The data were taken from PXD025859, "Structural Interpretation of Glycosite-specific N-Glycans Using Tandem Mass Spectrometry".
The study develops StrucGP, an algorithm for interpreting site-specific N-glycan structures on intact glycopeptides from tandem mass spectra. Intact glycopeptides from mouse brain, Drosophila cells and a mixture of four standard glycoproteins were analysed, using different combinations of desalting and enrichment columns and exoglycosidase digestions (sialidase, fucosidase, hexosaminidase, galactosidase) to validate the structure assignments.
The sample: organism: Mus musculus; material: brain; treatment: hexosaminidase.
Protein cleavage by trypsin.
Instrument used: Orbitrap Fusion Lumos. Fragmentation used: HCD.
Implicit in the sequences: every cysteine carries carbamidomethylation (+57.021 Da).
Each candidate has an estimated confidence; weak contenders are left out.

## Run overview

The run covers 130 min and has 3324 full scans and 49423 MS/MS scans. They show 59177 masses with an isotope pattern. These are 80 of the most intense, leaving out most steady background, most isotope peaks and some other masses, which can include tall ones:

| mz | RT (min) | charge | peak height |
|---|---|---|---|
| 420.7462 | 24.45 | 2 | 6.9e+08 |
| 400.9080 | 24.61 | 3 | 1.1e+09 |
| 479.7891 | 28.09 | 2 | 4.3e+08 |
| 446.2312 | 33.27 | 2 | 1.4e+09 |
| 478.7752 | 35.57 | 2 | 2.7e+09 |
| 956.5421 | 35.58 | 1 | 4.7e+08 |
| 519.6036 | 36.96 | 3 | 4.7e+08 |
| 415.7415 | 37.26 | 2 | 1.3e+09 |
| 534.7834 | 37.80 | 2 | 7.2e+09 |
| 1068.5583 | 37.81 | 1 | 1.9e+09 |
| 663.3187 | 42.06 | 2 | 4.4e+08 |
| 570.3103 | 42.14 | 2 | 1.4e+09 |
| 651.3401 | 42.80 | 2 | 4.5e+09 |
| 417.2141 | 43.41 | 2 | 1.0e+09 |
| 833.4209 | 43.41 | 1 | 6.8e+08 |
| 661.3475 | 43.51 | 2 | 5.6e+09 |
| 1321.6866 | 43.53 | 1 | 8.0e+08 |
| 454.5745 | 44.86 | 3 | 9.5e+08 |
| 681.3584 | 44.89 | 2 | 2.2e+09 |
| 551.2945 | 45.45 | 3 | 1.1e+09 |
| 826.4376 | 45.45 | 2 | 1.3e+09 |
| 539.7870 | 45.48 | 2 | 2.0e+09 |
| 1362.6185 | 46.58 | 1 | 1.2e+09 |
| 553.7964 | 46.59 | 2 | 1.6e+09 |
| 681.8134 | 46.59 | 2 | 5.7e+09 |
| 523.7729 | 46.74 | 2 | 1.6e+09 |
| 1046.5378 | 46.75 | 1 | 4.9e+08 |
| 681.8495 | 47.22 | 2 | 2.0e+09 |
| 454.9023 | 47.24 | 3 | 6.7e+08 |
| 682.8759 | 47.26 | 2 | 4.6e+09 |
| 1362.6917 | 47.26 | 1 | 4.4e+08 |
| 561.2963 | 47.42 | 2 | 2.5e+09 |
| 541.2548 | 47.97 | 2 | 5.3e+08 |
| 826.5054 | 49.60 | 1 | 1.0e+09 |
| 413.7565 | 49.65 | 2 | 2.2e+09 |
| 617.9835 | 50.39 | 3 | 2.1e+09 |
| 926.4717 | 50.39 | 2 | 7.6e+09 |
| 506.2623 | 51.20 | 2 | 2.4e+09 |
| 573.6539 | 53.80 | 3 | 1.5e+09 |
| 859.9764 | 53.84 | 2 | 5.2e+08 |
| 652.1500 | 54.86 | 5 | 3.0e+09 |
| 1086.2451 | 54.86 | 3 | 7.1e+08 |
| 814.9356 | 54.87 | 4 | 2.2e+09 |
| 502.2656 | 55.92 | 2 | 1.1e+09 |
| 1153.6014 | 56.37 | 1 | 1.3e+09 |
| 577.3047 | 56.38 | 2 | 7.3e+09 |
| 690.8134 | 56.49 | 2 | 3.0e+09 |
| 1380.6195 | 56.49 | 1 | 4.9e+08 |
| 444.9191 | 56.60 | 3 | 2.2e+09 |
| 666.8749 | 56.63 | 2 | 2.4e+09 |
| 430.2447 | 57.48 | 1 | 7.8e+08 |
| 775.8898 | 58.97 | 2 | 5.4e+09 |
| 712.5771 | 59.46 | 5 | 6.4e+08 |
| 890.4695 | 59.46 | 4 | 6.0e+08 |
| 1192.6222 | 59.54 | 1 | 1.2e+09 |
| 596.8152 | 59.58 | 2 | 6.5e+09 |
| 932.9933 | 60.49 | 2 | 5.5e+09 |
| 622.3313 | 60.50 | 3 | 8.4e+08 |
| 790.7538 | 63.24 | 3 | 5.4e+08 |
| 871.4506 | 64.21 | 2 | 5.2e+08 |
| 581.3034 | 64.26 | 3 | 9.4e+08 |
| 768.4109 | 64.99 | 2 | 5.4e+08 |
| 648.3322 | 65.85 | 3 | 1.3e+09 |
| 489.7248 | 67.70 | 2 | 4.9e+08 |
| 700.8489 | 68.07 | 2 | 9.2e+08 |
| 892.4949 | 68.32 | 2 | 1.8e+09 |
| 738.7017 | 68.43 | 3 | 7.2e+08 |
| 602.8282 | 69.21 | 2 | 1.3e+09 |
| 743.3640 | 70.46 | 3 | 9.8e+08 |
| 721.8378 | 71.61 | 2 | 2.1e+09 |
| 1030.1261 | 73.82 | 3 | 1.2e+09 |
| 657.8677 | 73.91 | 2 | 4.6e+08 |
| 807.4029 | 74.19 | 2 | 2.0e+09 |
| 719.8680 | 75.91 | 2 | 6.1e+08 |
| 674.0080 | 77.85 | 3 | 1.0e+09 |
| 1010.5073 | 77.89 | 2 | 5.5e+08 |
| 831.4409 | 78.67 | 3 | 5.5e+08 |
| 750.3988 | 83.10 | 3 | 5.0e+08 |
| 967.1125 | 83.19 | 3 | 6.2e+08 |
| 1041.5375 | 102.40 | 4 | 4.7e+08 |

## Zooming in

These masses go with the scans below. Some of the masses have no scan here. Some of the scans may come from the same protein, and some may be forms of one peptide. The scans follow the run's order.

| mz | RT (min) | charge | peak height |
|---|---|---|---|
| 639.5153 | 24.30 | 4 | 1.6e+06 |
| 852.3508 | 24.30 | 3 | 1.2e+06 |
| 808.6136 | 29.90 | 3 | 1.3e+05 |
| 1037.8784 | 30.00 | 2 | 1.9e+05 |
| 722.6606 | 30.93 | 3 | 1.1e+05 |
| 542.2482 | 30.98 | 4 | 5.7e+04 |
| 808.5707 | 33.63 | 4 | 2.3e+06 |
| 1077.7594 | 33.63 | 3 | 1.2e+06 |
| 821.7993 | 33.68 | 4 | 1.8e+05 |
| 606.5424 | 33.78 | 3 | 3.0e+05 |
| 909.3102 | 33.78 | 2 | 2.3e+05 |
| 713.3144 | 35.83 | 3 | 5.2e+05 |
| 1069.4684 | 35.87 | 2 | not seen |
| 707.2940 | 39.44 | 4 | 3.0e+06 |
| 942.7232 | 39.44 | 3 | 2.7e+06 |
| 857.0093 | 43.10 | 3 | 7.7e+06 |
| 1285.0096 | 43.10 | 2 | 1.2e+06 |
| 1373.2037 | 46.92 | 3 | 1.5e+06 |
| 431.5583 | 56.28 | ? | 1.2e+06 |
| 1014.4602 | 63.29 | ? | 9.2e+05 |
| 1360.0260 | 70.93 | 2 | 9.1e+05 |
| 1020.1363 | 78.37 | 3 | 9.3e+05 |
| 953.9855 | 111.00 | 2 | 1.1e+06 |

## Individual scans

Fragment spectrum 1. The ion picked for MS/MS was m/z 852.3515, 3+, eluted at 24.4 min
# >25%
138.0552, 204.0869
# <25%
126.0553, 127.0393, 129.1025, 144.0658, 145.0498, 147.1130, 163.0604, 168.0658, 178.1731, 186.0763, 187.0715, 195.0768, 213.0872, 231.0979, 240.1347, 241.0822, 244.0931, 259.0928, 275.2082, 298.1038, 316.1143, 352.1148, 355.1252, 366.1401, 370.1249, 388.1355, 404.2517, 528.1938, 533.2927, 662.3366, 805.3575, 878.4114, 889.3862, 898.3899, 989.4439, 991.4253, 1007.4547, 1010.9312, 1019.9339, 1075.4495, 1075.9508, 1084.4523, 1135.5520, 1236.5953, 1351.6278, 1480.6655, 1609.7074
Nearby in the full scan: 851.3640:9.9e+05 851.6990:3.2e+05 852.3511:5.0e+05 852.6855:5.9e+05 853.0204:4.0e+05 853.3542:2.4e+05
Best candidate: EEEEGGEGEEEDTKESEEEEKK (confidence 99%)
Interpreted peaks:
b2-H2O	241.0822
y1-H2O	129.1025
b2	259.0928
a2	231.0979
y18++	1019.9339
y15++	898.3899
y8	1007.4547
y7	878.4114
y2	275.2082
y10	1236.5953
b3-H2O	370.1249
y17++	991.4253
EEG-H2O internal	298.1038
EGG internal	244.0931
y1	147.1130
y12	1480.6655
y11	1351.6278
EEG internal	316.1143
y19-NH3++	1075.9508
y9	1135.5520
y18-H2O++	1010.9312
b3	388.1355
y13	1609.7074
y13++	805.3575
y5	662.3366
y19++	1084.4523
y3	404.2517
y19-H2O++	1075.4495
y15-H2O++	889.3862
y4	533.2927
y8-H2O	989.4439

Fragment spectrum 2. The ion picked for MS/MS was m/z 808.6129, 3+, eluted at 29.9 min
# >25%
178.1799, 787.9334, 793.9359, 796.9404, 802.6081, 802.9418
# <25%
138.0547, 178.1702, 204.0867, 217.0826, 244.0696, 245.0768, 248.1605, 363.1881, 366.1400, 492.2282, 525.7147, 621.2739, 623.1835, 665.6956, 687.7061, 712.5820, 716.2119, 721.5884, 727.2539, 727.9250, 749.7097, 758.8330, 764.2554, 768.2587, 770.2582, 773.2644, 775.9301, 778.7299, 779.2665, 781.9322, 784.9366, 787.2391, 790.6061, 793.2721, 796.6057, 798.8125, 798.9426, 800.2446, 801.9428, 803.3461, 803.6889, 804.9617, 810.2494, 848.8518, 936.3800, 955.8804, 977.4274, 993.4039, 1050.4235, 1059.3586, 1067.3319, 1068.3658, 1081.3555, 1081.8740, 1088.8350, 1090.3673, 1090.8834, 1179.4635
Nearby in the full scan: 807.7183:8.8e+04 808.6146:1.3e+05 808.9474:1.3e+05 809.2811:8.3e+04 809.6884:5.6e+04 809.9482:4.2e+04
Best candidate: DESEDTKEEEEGGEGEEEDTK, carrying an iron(III) ion in place of three protons (+52.911 Da) at an undetermined site (confidence 90%)
Interpreted peaks:
prec-NH3+++	802.9418
prec-H2O+++	802.6081
y10	1050.4235
b2	245.0768
y2	248.1605
a2	217.0826
y9	993.4039
y19-NH3++	1081.8740
y3	363.1881
y19++	1090.3673
b11++	687.7061
y10++	525.7147
b14-H2O++	800.2446
y11	1179.4635
b10++	623.1835
b12++	716.2119
y17++	955.8804
y8	936.3800
y5	621.2739
b19++	1088.8350
y19+++	727.2539
y4	492.2282

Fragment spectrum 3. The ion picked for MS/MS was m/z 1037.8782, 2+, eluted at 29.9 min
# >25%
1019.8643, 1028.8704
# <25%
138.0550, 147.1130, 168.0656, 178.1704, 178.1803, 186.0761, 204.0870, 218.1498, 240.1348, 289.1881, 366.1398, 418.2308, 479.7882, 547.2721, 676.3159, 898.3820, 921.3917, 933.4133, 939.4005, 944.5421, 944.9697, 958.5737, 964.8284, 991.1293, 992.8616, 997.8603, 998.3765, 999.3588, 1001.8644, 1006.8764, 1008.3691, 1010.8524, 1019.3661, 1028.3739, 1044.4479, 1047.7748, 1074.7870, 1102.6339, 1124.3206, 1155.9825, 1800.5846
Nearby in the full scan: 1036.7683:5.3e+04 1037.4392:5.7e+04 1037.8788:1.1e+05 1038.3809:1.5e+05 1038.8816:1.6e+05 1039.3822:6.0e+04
Best candidate: EKEEGEEEEGAEEEEAAK with an iron(III) ion in place of three protons (+52.911 Da); the site is not settled (confidence 40%); anything else (confidence 60%)
Interpreted peaks:
prec-H2O++	1028.8704
b2-H2O	240.1348
y6	676.3159
y4	418.2308
y2	218.1498
y9	933.4133
b17++	964.8284
y3	289.1881
y1	147.1130
y5	547.2721
y16-NH3	1800.5846
b9-H2O	1124.3206
y10-H2O	1044.4479

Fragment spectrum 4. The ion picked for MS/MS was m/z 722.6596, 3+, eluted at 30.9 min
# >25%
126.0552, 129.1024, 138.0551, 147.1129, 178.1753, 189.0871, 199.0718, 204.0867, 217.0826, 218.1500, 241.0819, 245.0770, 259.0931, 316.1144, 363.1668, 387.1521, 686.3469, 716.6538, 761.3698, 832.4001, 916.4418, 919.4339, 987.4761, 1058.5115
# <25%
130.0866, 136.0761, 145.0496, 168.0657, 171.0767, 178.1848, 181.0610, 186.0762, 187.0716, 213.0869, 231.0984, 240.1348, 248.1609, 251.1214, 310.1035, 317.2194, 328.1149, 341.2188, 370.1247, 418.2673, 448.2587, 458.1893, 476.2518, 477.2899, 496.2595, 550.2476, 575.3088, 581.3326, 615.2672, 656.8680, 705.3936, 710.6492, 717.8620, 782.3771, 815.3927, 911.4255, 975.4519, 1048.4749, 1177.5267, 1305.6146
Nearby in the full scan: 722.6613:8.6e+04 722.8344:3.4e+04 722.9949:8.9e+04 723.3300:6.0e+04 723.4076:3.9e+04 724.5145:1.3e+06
Best candidate: ESEEEEKKEESAGEEQ(+0.98)VAK (confidence 95%)
Interpreted peaks:
y6-H2O	686.3469
y1-H2O	129.1024
GEE internal	316.1144
y1	147.1129
y2	218.1500
y7	761.3698
AGEE internal	387.1521
b2	217.0826
a2	189.0871
y8	832.4001
y9	919.4339
b2-H2O	199.0718
prec-H2O+++	716.6538
b3-H2O	328.1149
y10	1048.4749
y1-NH3	130.0866
y11	1177.5267
y3	317.2194
y8-NH3	815.3927
b10-H2O++	615.2672
y17++	975.4519
y5	575.3088
y12	1305.6146

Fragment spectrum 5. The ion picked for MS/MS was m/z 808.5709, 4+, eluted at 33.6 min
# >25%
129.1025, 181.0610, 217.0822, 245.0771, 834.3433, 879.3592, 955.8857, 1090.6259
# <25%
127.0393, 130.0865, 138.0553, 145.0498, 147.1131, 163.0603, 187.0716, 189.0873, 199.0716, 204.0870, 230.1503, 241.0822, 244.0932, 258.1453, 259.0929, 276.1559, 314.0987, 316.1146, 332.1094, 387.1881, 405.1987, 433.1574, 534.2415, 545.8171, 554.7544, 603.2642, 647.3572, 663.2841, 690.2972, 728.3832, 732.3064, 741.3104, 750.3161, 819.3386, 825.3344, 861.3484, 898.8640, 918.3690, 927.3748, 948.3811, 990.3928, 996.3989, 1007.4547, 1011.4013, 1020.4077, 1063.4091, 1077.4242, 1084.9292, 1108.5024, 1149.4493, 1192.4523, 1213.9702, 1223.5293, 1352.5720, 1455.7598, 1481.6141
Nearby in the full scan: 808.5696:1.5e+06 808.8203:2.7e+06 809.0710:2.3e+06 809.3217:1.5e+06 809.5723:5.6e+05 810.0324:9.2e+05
Best candidate: DESEDTKEEEEGGEGEEEDTKESEEEEK (confidence 99%)
Interpreted peaks:
a2	217.0822
b2	245.0771
y1-H2O	129.1025
y14++	834.3433
y17++	955.8857
y7	879.3592
y6	750.3161
y9	1108.5024
b3	332.1094
EG internal	187.0716
y2	276.1559
y10	1223.5293
y2-H2O	258.1453
y6-H2O	732.3064
y8	1007.4547
y26+++	996.3989
y16++	927.3748
y1	147.1131
y7-H2O	861.3484
EE internal	259.0929
EE-H2O internal	241.0822
b3-H2O	314.0987
y12++	741.3104
y11	1352.5720
y12	1481.6141
TK internal	230.1503
y9++	554.7544
y18++	1020.4077
y4	534.2415
y3-H2O	387.1881
EGG internal	244.0932
b10	1192.4523
b9	1063.4091
y16-H2O++	918.3690
SEDT internal	433.1574
y18-H2O++	1011.4013
y1-NH3	130.0865
y21++	1213.9702
y20++	1149.4493
y3	405.1987
y15++	898.8640
y10-H2O++	603.2642
y19++	1084.9292
y14-H2O++	825.3344
y5	663.2841
EEG internal	316.1146

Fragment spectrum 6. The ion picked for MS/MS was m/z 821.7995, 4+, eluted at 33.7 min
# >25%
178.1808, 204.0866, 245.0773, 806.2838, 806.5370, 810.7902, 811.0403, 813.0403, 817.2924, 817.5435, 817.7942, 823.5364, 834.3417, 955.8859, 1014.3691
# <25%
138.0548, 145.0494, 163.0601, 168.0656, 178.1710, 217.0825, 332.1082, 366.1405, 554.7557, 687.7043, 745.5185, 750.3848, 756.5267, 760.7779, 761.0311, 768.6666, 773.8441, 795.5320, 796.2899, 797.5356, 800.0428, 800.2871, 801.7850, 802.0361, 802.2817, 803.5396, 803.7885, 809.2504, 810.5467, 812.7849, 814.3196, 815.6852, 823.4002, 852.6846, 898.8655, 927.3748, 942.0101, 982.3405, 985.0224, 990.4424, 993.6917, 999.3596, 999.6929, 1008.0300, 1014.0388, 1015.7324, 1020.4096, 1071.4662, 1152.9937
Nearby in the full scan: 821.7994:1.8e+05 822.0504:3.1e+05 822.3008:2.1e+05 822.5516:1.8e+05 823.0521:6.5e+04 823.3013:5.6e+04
Best candidate: DESEDTKEEEEGGEGEEEDTKESEEEEK with an iron(III) ion in place of three protons (+52.911 Da) (unlocalised) (confidence 40%); anything else (confidence 60%)
Interpreted peaks:
prec-NH3++++ isotope	817.7942
prec-NH3++++	817.5435
prec-H2O++++	817.2924
y17++	955.8859
b2	245.0773
y26+++ isotope	1014.3691
y14++	834.3417
a2	217.0825
y26+++	1014.0388
y16++	927.3748
b11++	687.7043
y18++	1020.4096
y26++++ isotope	761.0311
y9++	554.7557
y26++++	760.7779
y24+++	942.0101
b14++	809.2504
y25+++	985.0224
y15++	898.8655
b3	332.1082

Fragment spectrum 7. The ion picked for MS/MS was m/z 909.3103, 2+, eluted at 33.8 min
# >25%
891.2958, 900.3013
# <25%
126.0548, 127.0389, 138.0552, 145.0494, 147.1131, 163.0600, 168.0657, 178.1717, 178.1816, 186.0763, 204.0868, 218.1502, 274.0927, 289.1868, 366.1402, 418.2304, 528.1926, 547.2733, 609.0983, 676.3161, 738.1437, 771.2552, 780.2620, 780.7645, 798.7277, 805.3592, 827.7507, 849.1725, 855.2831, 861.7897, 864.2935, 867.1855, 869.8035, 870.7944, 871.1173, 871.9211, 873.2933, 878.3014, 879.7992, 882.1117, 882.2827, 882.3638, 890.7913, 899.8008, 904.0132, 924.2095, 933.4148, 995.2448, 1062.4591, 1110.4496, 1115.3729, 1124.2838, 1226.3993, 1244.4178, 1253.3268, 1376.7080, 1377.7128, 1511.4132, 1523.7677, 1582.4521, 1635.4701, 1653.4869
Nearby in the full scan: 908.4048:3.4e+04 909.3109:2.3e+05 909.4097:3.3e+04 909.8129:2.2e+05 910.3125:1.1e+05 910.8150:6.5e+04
Best candidate: EEGEEEEGAEEEEAAK with an iron(III) ion in place of three protons (+52.911 Da); the site is not settled (confidence 90%)
Interpreted peaks:
prec-H2O++	900.3013
y9	933.4148
y1	147.1131
b7-H2O	867.1855
y10	1062.4591
y7	805.3592
y14++ isotope	780.7645
b9-H2O	995.2448
y2	218.1502
y6	676.3161
y3	289.1868
y14++	780.2620
y5	547.2733
b6-H2O	738.1437
b15-H2O	1653.4869
b10-H2O	1124.2838
y4	418.2304
b11-H2O	1253.3268
b14-H2O	1582.4521
b5-H2O	609.0983
b13-H2O	1511.4132
y14-H2O++	771.2552
b8-H2O	924.2095

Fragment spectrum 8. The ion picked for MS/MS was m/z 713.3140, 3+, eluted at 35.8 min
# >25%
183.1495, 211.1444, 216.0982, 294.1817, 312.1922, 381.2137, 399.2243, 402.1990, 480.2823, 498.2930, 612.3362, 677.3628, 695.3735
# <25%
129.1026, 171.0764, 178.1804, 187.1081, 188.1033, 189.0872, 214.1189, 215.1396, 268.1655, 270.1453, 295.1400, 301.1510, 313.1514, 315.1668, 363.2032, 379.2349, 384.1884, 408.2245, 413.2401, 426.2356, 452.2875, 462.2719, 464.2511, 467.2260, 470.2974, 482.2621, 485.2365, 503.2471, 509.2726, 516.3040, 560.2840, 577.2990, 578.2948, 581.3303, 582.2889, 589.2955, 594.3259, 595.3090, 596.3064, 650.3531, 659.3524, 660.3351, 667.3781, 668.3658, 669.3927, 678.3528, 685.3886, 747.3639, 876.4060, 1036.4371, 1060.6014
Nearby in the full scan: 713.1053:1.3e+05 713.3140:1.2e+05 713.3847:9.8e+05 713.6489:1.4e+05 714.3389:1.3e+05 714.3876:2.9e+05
Best candidate: TCQGAAVTGQQCEGTGEEVR (confidence 60%); anything else (confidence 40%)
Interpreted peaks:
y7	747.3639
y9	1036.4371
y8	876.4060
y5	589.2955

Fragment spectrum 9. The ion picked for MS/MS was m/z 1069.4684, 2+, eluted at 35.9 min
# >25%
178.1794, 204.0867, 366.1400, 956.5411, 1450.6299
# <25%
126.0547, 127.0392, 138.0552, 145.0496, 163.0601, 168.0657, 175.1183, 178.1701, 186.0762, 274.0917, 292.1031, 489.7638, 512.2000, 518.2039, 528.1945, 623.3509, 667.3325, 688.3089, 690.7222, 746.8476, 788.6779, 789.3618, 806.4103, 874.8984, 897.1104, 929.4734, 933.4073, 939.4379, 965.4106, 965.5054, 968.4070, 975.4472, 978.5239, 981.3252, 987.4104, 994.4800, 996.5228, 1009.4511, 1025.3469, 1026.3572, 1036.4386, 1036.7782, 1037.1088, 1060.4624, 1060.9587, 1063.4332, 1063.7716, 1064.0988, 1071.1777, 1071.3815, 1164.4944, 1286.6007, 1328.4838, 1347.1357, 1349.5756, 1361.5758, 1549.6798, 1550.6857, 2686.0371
Best candidate: TCQGAAVTGQQCEGTGEEVR (confidence 90%)
Interpreted peaks:
y13	1450.6299
y9	1036.4386
y12	1349.5756
b7	688.3089
prec-NH3++	1060.9587
y14 isotope	1550.6857
prec-H2O++	1060.4624
b8	789.3618
y10	1164.4944
y14	1549.6798
y17++	874.8984
b5	518.2039
y1	175.1183

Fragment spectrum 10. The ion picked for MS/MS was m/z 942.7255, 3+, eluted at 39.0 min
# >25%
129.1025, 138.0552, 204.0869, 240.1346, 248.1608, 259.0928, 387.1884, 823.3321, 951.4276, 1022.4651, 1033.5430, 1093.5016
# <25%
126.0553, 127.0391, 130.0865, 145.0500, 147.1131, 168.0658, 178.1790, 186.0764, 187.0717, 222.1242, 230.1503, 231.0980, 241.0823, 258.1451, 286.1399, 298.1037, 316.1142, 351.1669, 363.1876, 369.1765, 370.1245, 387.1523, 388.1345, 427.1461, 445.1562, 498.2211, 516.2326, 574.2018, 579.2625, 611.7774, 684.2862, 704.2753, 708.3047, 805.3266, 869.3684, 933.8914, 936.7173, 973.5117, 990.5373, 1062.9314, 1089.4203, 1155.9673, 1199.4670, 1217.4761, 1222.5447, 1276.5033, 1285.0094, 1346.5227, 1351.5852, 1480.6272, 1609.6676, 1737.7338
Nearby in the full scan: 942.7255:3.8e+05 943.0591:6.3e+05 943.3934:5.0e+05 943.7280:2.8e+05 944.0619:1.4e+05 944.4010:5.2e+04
Best candidate: EKEEGEEEEGAEEEEAAKDESEDTK (confidence 99%)
Interpreted peaks:
y1-H2O	129.1025
y2	248.1608
b2-H2O	240.1346
y7	823.3321
y8	951.4276
y9	1022.4651
EE internal	259.0928
y10	1093.5016
b3	387.1884
EE-H2O internal	241.0823
y11	1222.5447
y1	147.1131
b3-H2O	369.1765
y5	579.2625
y6	708.3047
y12	1351.5852
EEG internal	316.1142
y16++	869.3684
y21++	1155.9673
y13	1480.6272
EG internal	187.0717
a2	230.1503
y16	1737.7338
y3	363.1876
y1-NH3	130.0865
y14	1609.6676
b4-H2O	498.2211
b2	258.1451
EEG-H2O internal	298.1037
EEE internal	388.1345
b11	1217.4761
EEGE internal	445.1562
EEE-H2O internal	370.1245
prec-H2O+++	936.7173
b4	516.2326
b9	1089.4203
b11-H2O	1199.4670
b6-H2O	684.2862
b12	1346.5227
EE-CO internal	231.0980
y23++	1285.0094
y17++	933.8914
y11++	611.7774
EEGA internal	387.1523
y19++	1062.9314
y23-NH3++	1276.5033

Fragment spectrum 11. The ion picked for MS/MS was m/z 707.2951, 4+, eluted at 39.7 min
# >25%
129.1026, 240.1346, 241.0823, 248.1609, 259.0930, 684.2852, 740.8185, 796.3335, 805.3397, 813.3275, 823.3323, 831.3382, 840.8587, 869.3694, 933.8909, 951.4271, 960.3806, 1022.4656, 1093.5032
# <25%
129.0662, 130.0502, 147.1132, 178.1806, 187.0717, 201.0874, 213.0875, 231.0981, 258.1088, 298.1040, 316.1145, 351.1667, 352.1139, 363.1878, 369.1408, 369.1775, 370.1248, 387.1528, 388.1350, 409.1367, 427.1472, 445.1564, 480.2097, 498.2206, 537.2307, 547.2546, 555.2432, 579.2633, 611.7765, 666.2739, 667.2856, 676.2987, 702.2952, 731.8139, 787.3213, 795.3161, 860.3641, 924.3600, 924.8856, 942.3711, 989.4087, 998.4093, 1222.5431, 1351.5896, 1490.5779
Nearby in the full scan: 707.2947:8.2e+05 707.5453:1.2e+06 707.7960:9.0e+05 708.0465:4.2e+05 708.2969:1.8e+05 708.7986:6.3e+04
The same neutral mass as scan 10, at another charge. Recurring here: that scan's y8, y9, y10, y11, y11++, y12, y16++ and y17++.
Best candidate: EKEEGEEEEGAEEEEAAKDESEDTK (confidence 99%)
Interpreted peaks:
y16++	869.3694
y2	248.1609
y14++	805.3397
EE-H2O internal	241.0823
EE internal	259.0930
y13++	740.8185
y7	823.3323
y1-H2O	129.1026
y9	1022.4656
y17++	933.8909
y15++	840.8587
y14-H2O++	796.3335
y8	951.4271
y10	1093.5032
b6-H2O	684.2852
b7	831.3382
b8	960.3806
b7-H2O	813.3275
b2-H2O	240.1346
y12++	676.2987
y17-H2O++	924.8856
b4-H2O	498.2206
y11	1222.5431
EG internal	187.0717
b8-H2O	942.3711
y13-H2O++	731.8139
EEG internal	316.1145
y1	147.1132
b3-H2O	369.1775
b6	702.2952
y5	579.2633
EEG-H2O internal	298.1040
EEE-H2O internal	370.1248
y11++	611.7765
b5-H2O	555.2432
y16-H2O++	860.3641
EE-CO internal	231.0981
EEE internal	388.1350
y3	363.1878
AE internal	201.0874
GA internal	129.0662
y12-H2O++	667.2856
y14+++	537.2307
y10++	547.2546
y18++	998.4093
EGA internal	258.1088
EEGA internal	387.1528
y12	1351.5896
y18-H2O++	989.4087
EEGE internal	445.1564

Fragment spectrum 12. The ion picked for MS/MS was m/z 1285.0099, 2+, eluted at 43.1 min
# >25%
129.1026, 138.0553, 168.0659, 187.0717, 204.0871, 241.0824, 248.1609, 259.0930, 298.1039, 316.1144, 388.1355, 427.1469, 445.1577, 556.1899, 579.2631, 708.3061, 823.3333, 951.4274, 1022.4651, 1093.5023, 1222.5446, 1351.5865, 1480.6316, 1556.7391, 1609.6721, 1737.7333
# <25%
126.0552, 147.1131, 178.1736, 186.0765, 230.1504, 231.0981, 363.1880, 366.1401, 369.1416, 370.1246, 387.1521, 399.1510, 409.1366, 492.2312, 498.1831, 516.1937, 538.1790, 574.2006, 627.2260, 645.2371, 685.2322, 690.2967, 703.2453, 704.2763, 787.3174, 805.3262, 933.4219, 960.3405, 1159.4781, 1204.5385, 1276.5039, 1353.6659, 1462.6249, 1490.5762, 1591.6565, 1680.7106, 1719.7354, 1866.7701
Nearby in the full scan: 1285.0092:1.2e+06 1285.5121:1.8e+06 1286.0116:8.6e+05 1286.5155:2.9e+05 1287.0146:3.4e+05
Compared with scan 11, the neutral mass is about 257.15 Da lighter. Recurring here: that scan's y3, y5, y7, y8, y9, y10, y11 and y12. Shifted by that mass: scan 11's b6 to 445.1577 (b4 here), b7 to 574.2006 (b5 here), b8 to 703.2453 (b6 here).
Best candidate: EEGEEEEGAEEEEAAKDESEDTK (confidence 99%)
Interpreted peaks:
y2	248.1609
EG internal	187.0717
b2	259.0930
b4-H2O	427.1469
y7	823.3333
b3	316.1144
b2-H2O	241.0824
y8	951.4274
y9	1022.4651
y10	1093.5023
b3-H2O	298.1039
y16	1737.7333
b5-H2O	556.1899
y6	708.3061
y5	579.2631
b4	445.1577
y1-H2O	129.1026
y12	1351.5865
y13	1480.6316
y11	1222.5446
y14	1609.6721
EEE internal	388.1355
EEE-H2O internal	370.1246
y3	363.1880
b6-H2O	685.2322
y14-H2O	1591.6565
b5	574.2006
prec-NH3++	1276.5039
EEGA internal	387.1521
y15	1680.7106
a2	231.0981
y1	147.1131
y13-H2O	1462.6249
b6	703.2453
y2-H2O	230.1504
y4	492.2312
y17	1866.7701
y11-H2O	1204.5385
b9	960.3405
y16-H2O	1719.7354
y6-H2O	690.2967
y8-H2O	933.4219

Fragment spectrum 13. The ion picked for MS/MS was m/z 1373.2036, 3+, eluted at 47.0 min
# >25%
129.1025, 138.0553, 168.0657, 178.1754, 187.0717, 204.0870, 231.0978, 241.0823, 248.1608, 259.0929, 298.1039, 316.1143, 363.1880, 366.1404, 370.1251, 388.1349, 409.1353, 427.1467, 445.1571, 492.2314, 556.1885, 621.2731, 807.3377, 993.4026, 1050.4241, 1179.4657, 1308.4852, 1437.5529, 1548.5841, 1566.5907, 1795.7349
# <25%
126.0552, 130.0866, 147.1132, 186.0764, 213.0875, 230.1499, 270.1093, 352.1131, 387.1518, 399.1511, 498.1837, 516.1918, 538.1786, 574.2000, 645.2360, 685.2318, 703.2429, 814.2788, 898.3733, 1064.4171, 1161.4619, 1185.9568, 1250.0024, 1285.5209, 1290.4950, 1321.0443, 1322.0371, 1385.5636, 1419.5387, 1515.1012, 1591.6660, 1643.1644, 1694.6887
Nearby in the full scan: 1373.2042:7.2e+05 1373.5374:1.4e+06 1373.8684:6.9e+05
Best candidate: EEGEEEEGAEEEEAAKDESEDTKEEEEGGEGEEEDTK with an M+1 precursor (confidence 99%)
Interpreted peaks:
y2	248.1608
b2	259.0929
EG internal	187.0717
y10	1050.4241
b2-H2O	241.0823
b4-H2O	427.1467
b3	316.1143
y7	807.3377
b3-H2O	298.1039
y1-H2O	129.1025
y14	1566.5907
b4	445.1571
b5-H2O	556.1885
y5	621.2731
y11	1179.4657
y13	1437.5529
a2	231.0978
EEE internal	388.1349
y4	492.2314
y14-H2O	1548.5841
y3	363.1880
EEE-H2O internal	370.1251
y9	993.4026
y16	1795.7349
b6-H2O	685.2318
y1	147.1132
b5	574.2000
y16++	898.3733
y2-H2O	230.1499
b6	703.2429
y23++	1285.5209
b7-H2O	814.2788
y30++	1643.1644
y11-H2O	1161.4619
EEGA internal	387.1518
y1-NH3	130.0866
y24++	1321.0443
y13-H2O	1419.5387
y12-H2O	1290.4950
y22++	1250.0024
y15	1694.6887
y25++	1385.5636
y21++	1185.9568

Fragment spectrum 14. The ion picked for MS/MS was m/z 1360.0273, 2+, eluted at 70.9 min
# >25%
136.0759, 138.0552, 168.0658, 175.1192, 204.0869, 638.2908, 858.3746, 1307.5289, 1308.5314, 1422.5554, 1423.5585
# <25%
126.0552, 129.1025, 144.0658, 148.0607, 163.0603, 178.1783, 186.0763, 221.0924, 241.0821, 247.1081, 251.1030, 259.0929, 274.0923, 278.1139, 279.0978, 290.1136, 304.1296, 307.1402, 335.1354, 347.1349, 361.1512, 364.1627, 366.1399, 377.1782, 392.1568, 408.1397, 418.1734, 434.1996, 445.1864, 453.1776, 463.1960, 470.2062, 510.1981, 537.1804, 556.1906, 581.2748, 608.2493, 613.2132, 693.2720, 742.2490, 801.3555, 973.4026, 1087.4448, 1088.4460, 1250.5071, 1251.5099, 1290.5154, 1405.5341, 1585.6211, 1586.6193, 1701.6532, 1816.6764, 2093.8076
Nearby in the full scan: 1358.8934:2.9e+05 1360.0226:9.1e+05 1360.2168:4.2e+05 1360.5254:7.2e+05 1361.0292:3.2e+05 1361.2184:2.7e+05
Best candidate: GAYGGGYGGYDDYN(+0.98)GYN(+0.98)DGYGFGSDR (confidence 75%); GAYGGGYGGYDDYN(+0.98)GYNDGYGFGSDR with an M+1 precursor (confidence 10%); anything else (confidence 15%)
Interpreted peaks, taking the likeliest candidate:
y8	858.3746
y12	1308.5314
imm(Y)	136.0759
y13	1423.5585
y6	638.2908
y1	175.1192
y4	434.1996
y14	1586.6193
y10	1088.4460
y9	973.4026
y11	1251.5099
y15	1701.6532
y13-H2O	1405.5341
y16	1816.6764
YGGG internal	335.1354
YGG internal	278.1139
y5	581.2748
y7	801.3555
y3	377.1782
b7-H2O	608.2493
y12-H2O	1290.5154
b6	463.1960
y19	2093.8076
b6-H2O	445.1864

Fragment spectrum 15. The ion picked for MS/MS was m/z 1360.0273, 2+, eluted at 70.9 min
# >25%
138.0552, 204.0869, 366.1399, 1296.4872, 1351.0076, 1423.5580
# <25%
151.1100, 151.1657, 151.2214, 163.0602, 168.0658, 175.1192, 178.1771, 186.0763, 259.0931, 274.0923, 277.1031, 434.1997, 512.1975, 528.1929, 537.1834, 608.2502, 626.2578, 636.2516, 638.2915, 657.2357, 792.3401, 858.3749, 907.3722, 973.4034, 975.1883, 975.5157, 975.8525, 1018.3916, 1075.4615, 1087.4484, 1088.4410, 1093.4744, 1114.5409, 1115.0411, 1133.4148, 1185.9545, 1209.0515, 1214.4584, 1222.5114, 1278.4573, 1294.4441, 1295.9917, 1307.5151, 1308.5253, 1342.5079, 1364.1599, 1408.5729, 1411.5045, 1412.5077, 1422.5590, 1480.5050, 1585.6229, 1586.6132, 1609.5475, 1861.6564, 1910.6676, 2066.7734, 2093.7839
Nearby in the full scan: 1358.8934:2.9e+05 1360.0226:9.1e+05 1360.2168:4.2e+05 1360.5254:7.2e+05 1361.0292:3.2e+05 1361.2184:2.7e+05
Best candidate: GAYGGGYGGYDDYN(+0.98)GYN(+0.98)DGYGFGSDR (confidence 55%); GAYGGGYGGYDDYN(+0.98)GYNDGYGFGSDR with an M+1 precursor (confidence 25%); GAYGGGYGGYDDYNGYN(+0.98)DGYGFGSDR with an M+1 precursor (confidence 5%)
Interpreted peaks, taking the likeliest candidate:
prec-H2O++	1351.0076
b13	1296.4872
y13	1423.5580
y23++	1214.4584
y12	1308.5253
y6	638.2915
y8	858.3749
b14 isotope	1412.5077
y24++	1295.9917
y4	434.1997
b14	1411.5045
y14	1586.6132
y1	175.1192
b12	1133.4148
b7	626.2578
b18	1861.6564
y19	2093.7839
y9	973.4034
y10	1088.4410
b11	1018.3916
y22++	1185.9545
b7-H2O	608.2502
b13-H2O	1278.4573

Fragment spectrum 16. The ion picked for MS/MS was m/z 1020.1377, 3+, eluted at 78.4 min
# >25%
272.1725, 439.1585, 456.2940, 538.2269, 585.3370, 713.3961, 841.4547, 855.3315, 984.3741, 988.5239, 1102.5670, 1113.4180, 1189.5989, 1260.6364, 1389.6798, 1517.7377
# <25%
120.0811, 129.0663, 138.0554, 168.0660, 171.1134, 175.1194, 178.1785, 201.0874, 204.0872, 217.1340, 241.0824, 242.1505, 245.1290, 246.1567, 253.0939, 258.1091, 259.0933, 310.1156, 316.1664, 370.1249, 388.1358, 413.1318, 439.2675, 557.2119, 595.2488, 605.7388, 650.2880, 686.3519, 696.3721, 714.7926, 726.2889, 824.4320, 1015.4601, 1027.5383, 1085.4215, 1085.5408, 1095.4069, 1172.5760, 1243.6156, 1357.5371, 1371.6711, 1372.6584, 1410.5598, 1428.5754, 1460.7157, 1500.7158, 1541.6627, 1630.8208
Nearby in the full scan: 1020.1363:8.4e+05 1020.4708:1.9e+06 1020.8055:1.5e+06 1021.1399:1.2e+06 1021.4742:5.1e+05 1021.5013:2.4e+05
Best candidate: DHGEVGMEEEPFALGAEASNFQQEPIAR (confidence 98%)
Interpreted peaks:
b10	1113.4180
y4	456.2940
y10	1189.5989
y11	1260.6364
y14	1517.7377
y7	841.4547
y9	1102.5670
b9	984.3741
y8	988.5239
y6	713.3961
b8	855.3315
y12	1389.6798
b5	538.2269
y5	585.3370
b4	439.1585
b7	726.2889
y1	175.1194
b13	1428.5754
PFA internal	316.1664
PF-CO internal	217.1340
PF internal	245.1290
y2	246.1567
b2	253.0939
EE internal	259.0933
b10-H2O	1095.4069
b6	595.2488
y13	1460.7157
b12	1357.5371
y15	1630.8208
b14	1541.6627
y14-NH3	1500.7158
imm(F)	120.0811
EE-H2O internal	241.0824
QE internal	258.1091
b13++	714.7926
y10-NH3	1172.5760
b11++	605.7388
y7-NH3	824.4320
y12-NH3	1372.6584
y4-NH3	439.2675
ALG internal	242.1505
AE internal	201.0874
a10	1085.4215
EEE internal	388.1358
y11-NH3	1243.6156
GA internal	129.0663
EEE-H2O internal	370.1249
b3	310.1156
y6-NH3	696.3721
b10++	557.2119
LG internal	171.1134
b13-H2O	1410.5598
y9-NH3	1085.5408
y12-H2O	1371.6711

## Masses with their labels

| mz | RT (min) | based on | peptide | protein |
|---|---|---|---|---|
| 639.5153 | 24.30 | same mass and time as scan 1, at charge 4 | EEEEGGEGEEEDTKESEEEEKK | Nefl |
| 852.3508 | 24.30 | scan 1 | EEEEGGEGEEEDTKESEEEEKK | Nefl |
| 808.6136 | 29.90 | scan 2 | DESEDTKEEEEGGEGEEEDTK plus an iron(III) ion in place of three protons (+52.911 Da), site not determined | Nefl |
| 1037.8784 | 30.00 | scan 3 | EKEEGEEEEGAEEEEAAK with an iron(III) ion in place of three protons (+52.911 Da); the site is not settled (only a guess) | Nefl, if the peptide is right |
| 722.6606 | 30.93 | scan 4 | ESEEEEKKEESAGEEQ(+0.98)VAK | Nefl |
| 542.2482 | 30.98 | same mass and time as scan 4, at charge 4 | ESEEEEKKEESAGEEQ(+0.98)VAK | Nefl |
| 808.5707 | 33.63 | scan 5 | DESEDTKEEEEGGEGEEEDTKESEEEEK | Nefl |
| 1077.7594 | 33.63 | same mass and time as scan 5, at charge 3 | DESEDTKEEEEGGEGEEEDTKESEEEEK | Nefl |
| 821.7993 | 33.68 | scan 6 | DESEDTKEEEEGGEGEEEDTKESEEEEK, carrying an iron(III) ion in place of three protons (+52.911 Da) at an undetermined site (only a guess) | Nefl, if the peptide is right |
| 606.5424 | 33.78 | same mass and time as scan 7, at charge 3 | EEGEEEEGAEEEEAAK with an iron(III) ion in place of three protons (+52.911 Da); the site is not settled | Nefl |
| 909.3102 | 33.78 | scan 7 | EEGEEEEGAEEEEAAK with an iron(III) ion in place of three protons (+52.911 Da) (unlocalised) | Nefl |
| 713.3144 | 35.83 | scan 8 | TCQGAAVTGQQCEGTGEEVR (uncertain) | Adgrb3, if the peptide is right |
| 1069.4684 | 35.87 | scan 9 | TCQGAAVTGQQCEGTGEEVR | Adgrb3 |
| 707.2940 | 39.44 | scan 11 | EKEEGEEEEGAEEEEAAKDESEDTK | Nefl |
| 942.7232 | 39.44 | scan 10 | EKEEGEEEEGAEEEEAAKDESEDTK | Nefl |
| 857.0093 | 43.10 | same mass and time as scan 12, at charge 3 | EEGEEEEGAEEEEAAKDESEDTK | Nefl |
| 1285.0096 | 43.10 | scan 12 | EEGEEEEGAEEEEAAKDESEDTK | Nefl |
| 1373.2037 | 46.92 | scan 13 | EEGEEEEGAEEEEAAKDESEDTKEEEEGGEGEEEDTK with an M+1 precursor | Nefl |
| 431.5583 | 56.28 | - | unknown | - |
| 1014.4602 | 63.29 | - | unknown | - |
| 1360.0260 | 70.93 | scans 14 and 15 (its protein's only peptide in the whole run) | GAYGGGYGGYDDYN(+0.98)GYN(+0.98)DGYGFGSDR (uncertain) | Hnrnph1 (rests on one peptide) |
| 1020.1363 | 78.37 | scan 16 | DHGEVGMEEEPFALGAEASNFQQEPIAR | Synpo |
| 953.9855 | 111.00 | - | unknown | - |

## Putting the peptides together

- Scans 1, 2, 4, 5, 7, 10, 11, 12 and 13: 8 peptides of Neurofilament light polypeptide (Nefl, P08551). These scans cover residues 483-540 of its 543 residues. Scans 3 and 6 may belong here too.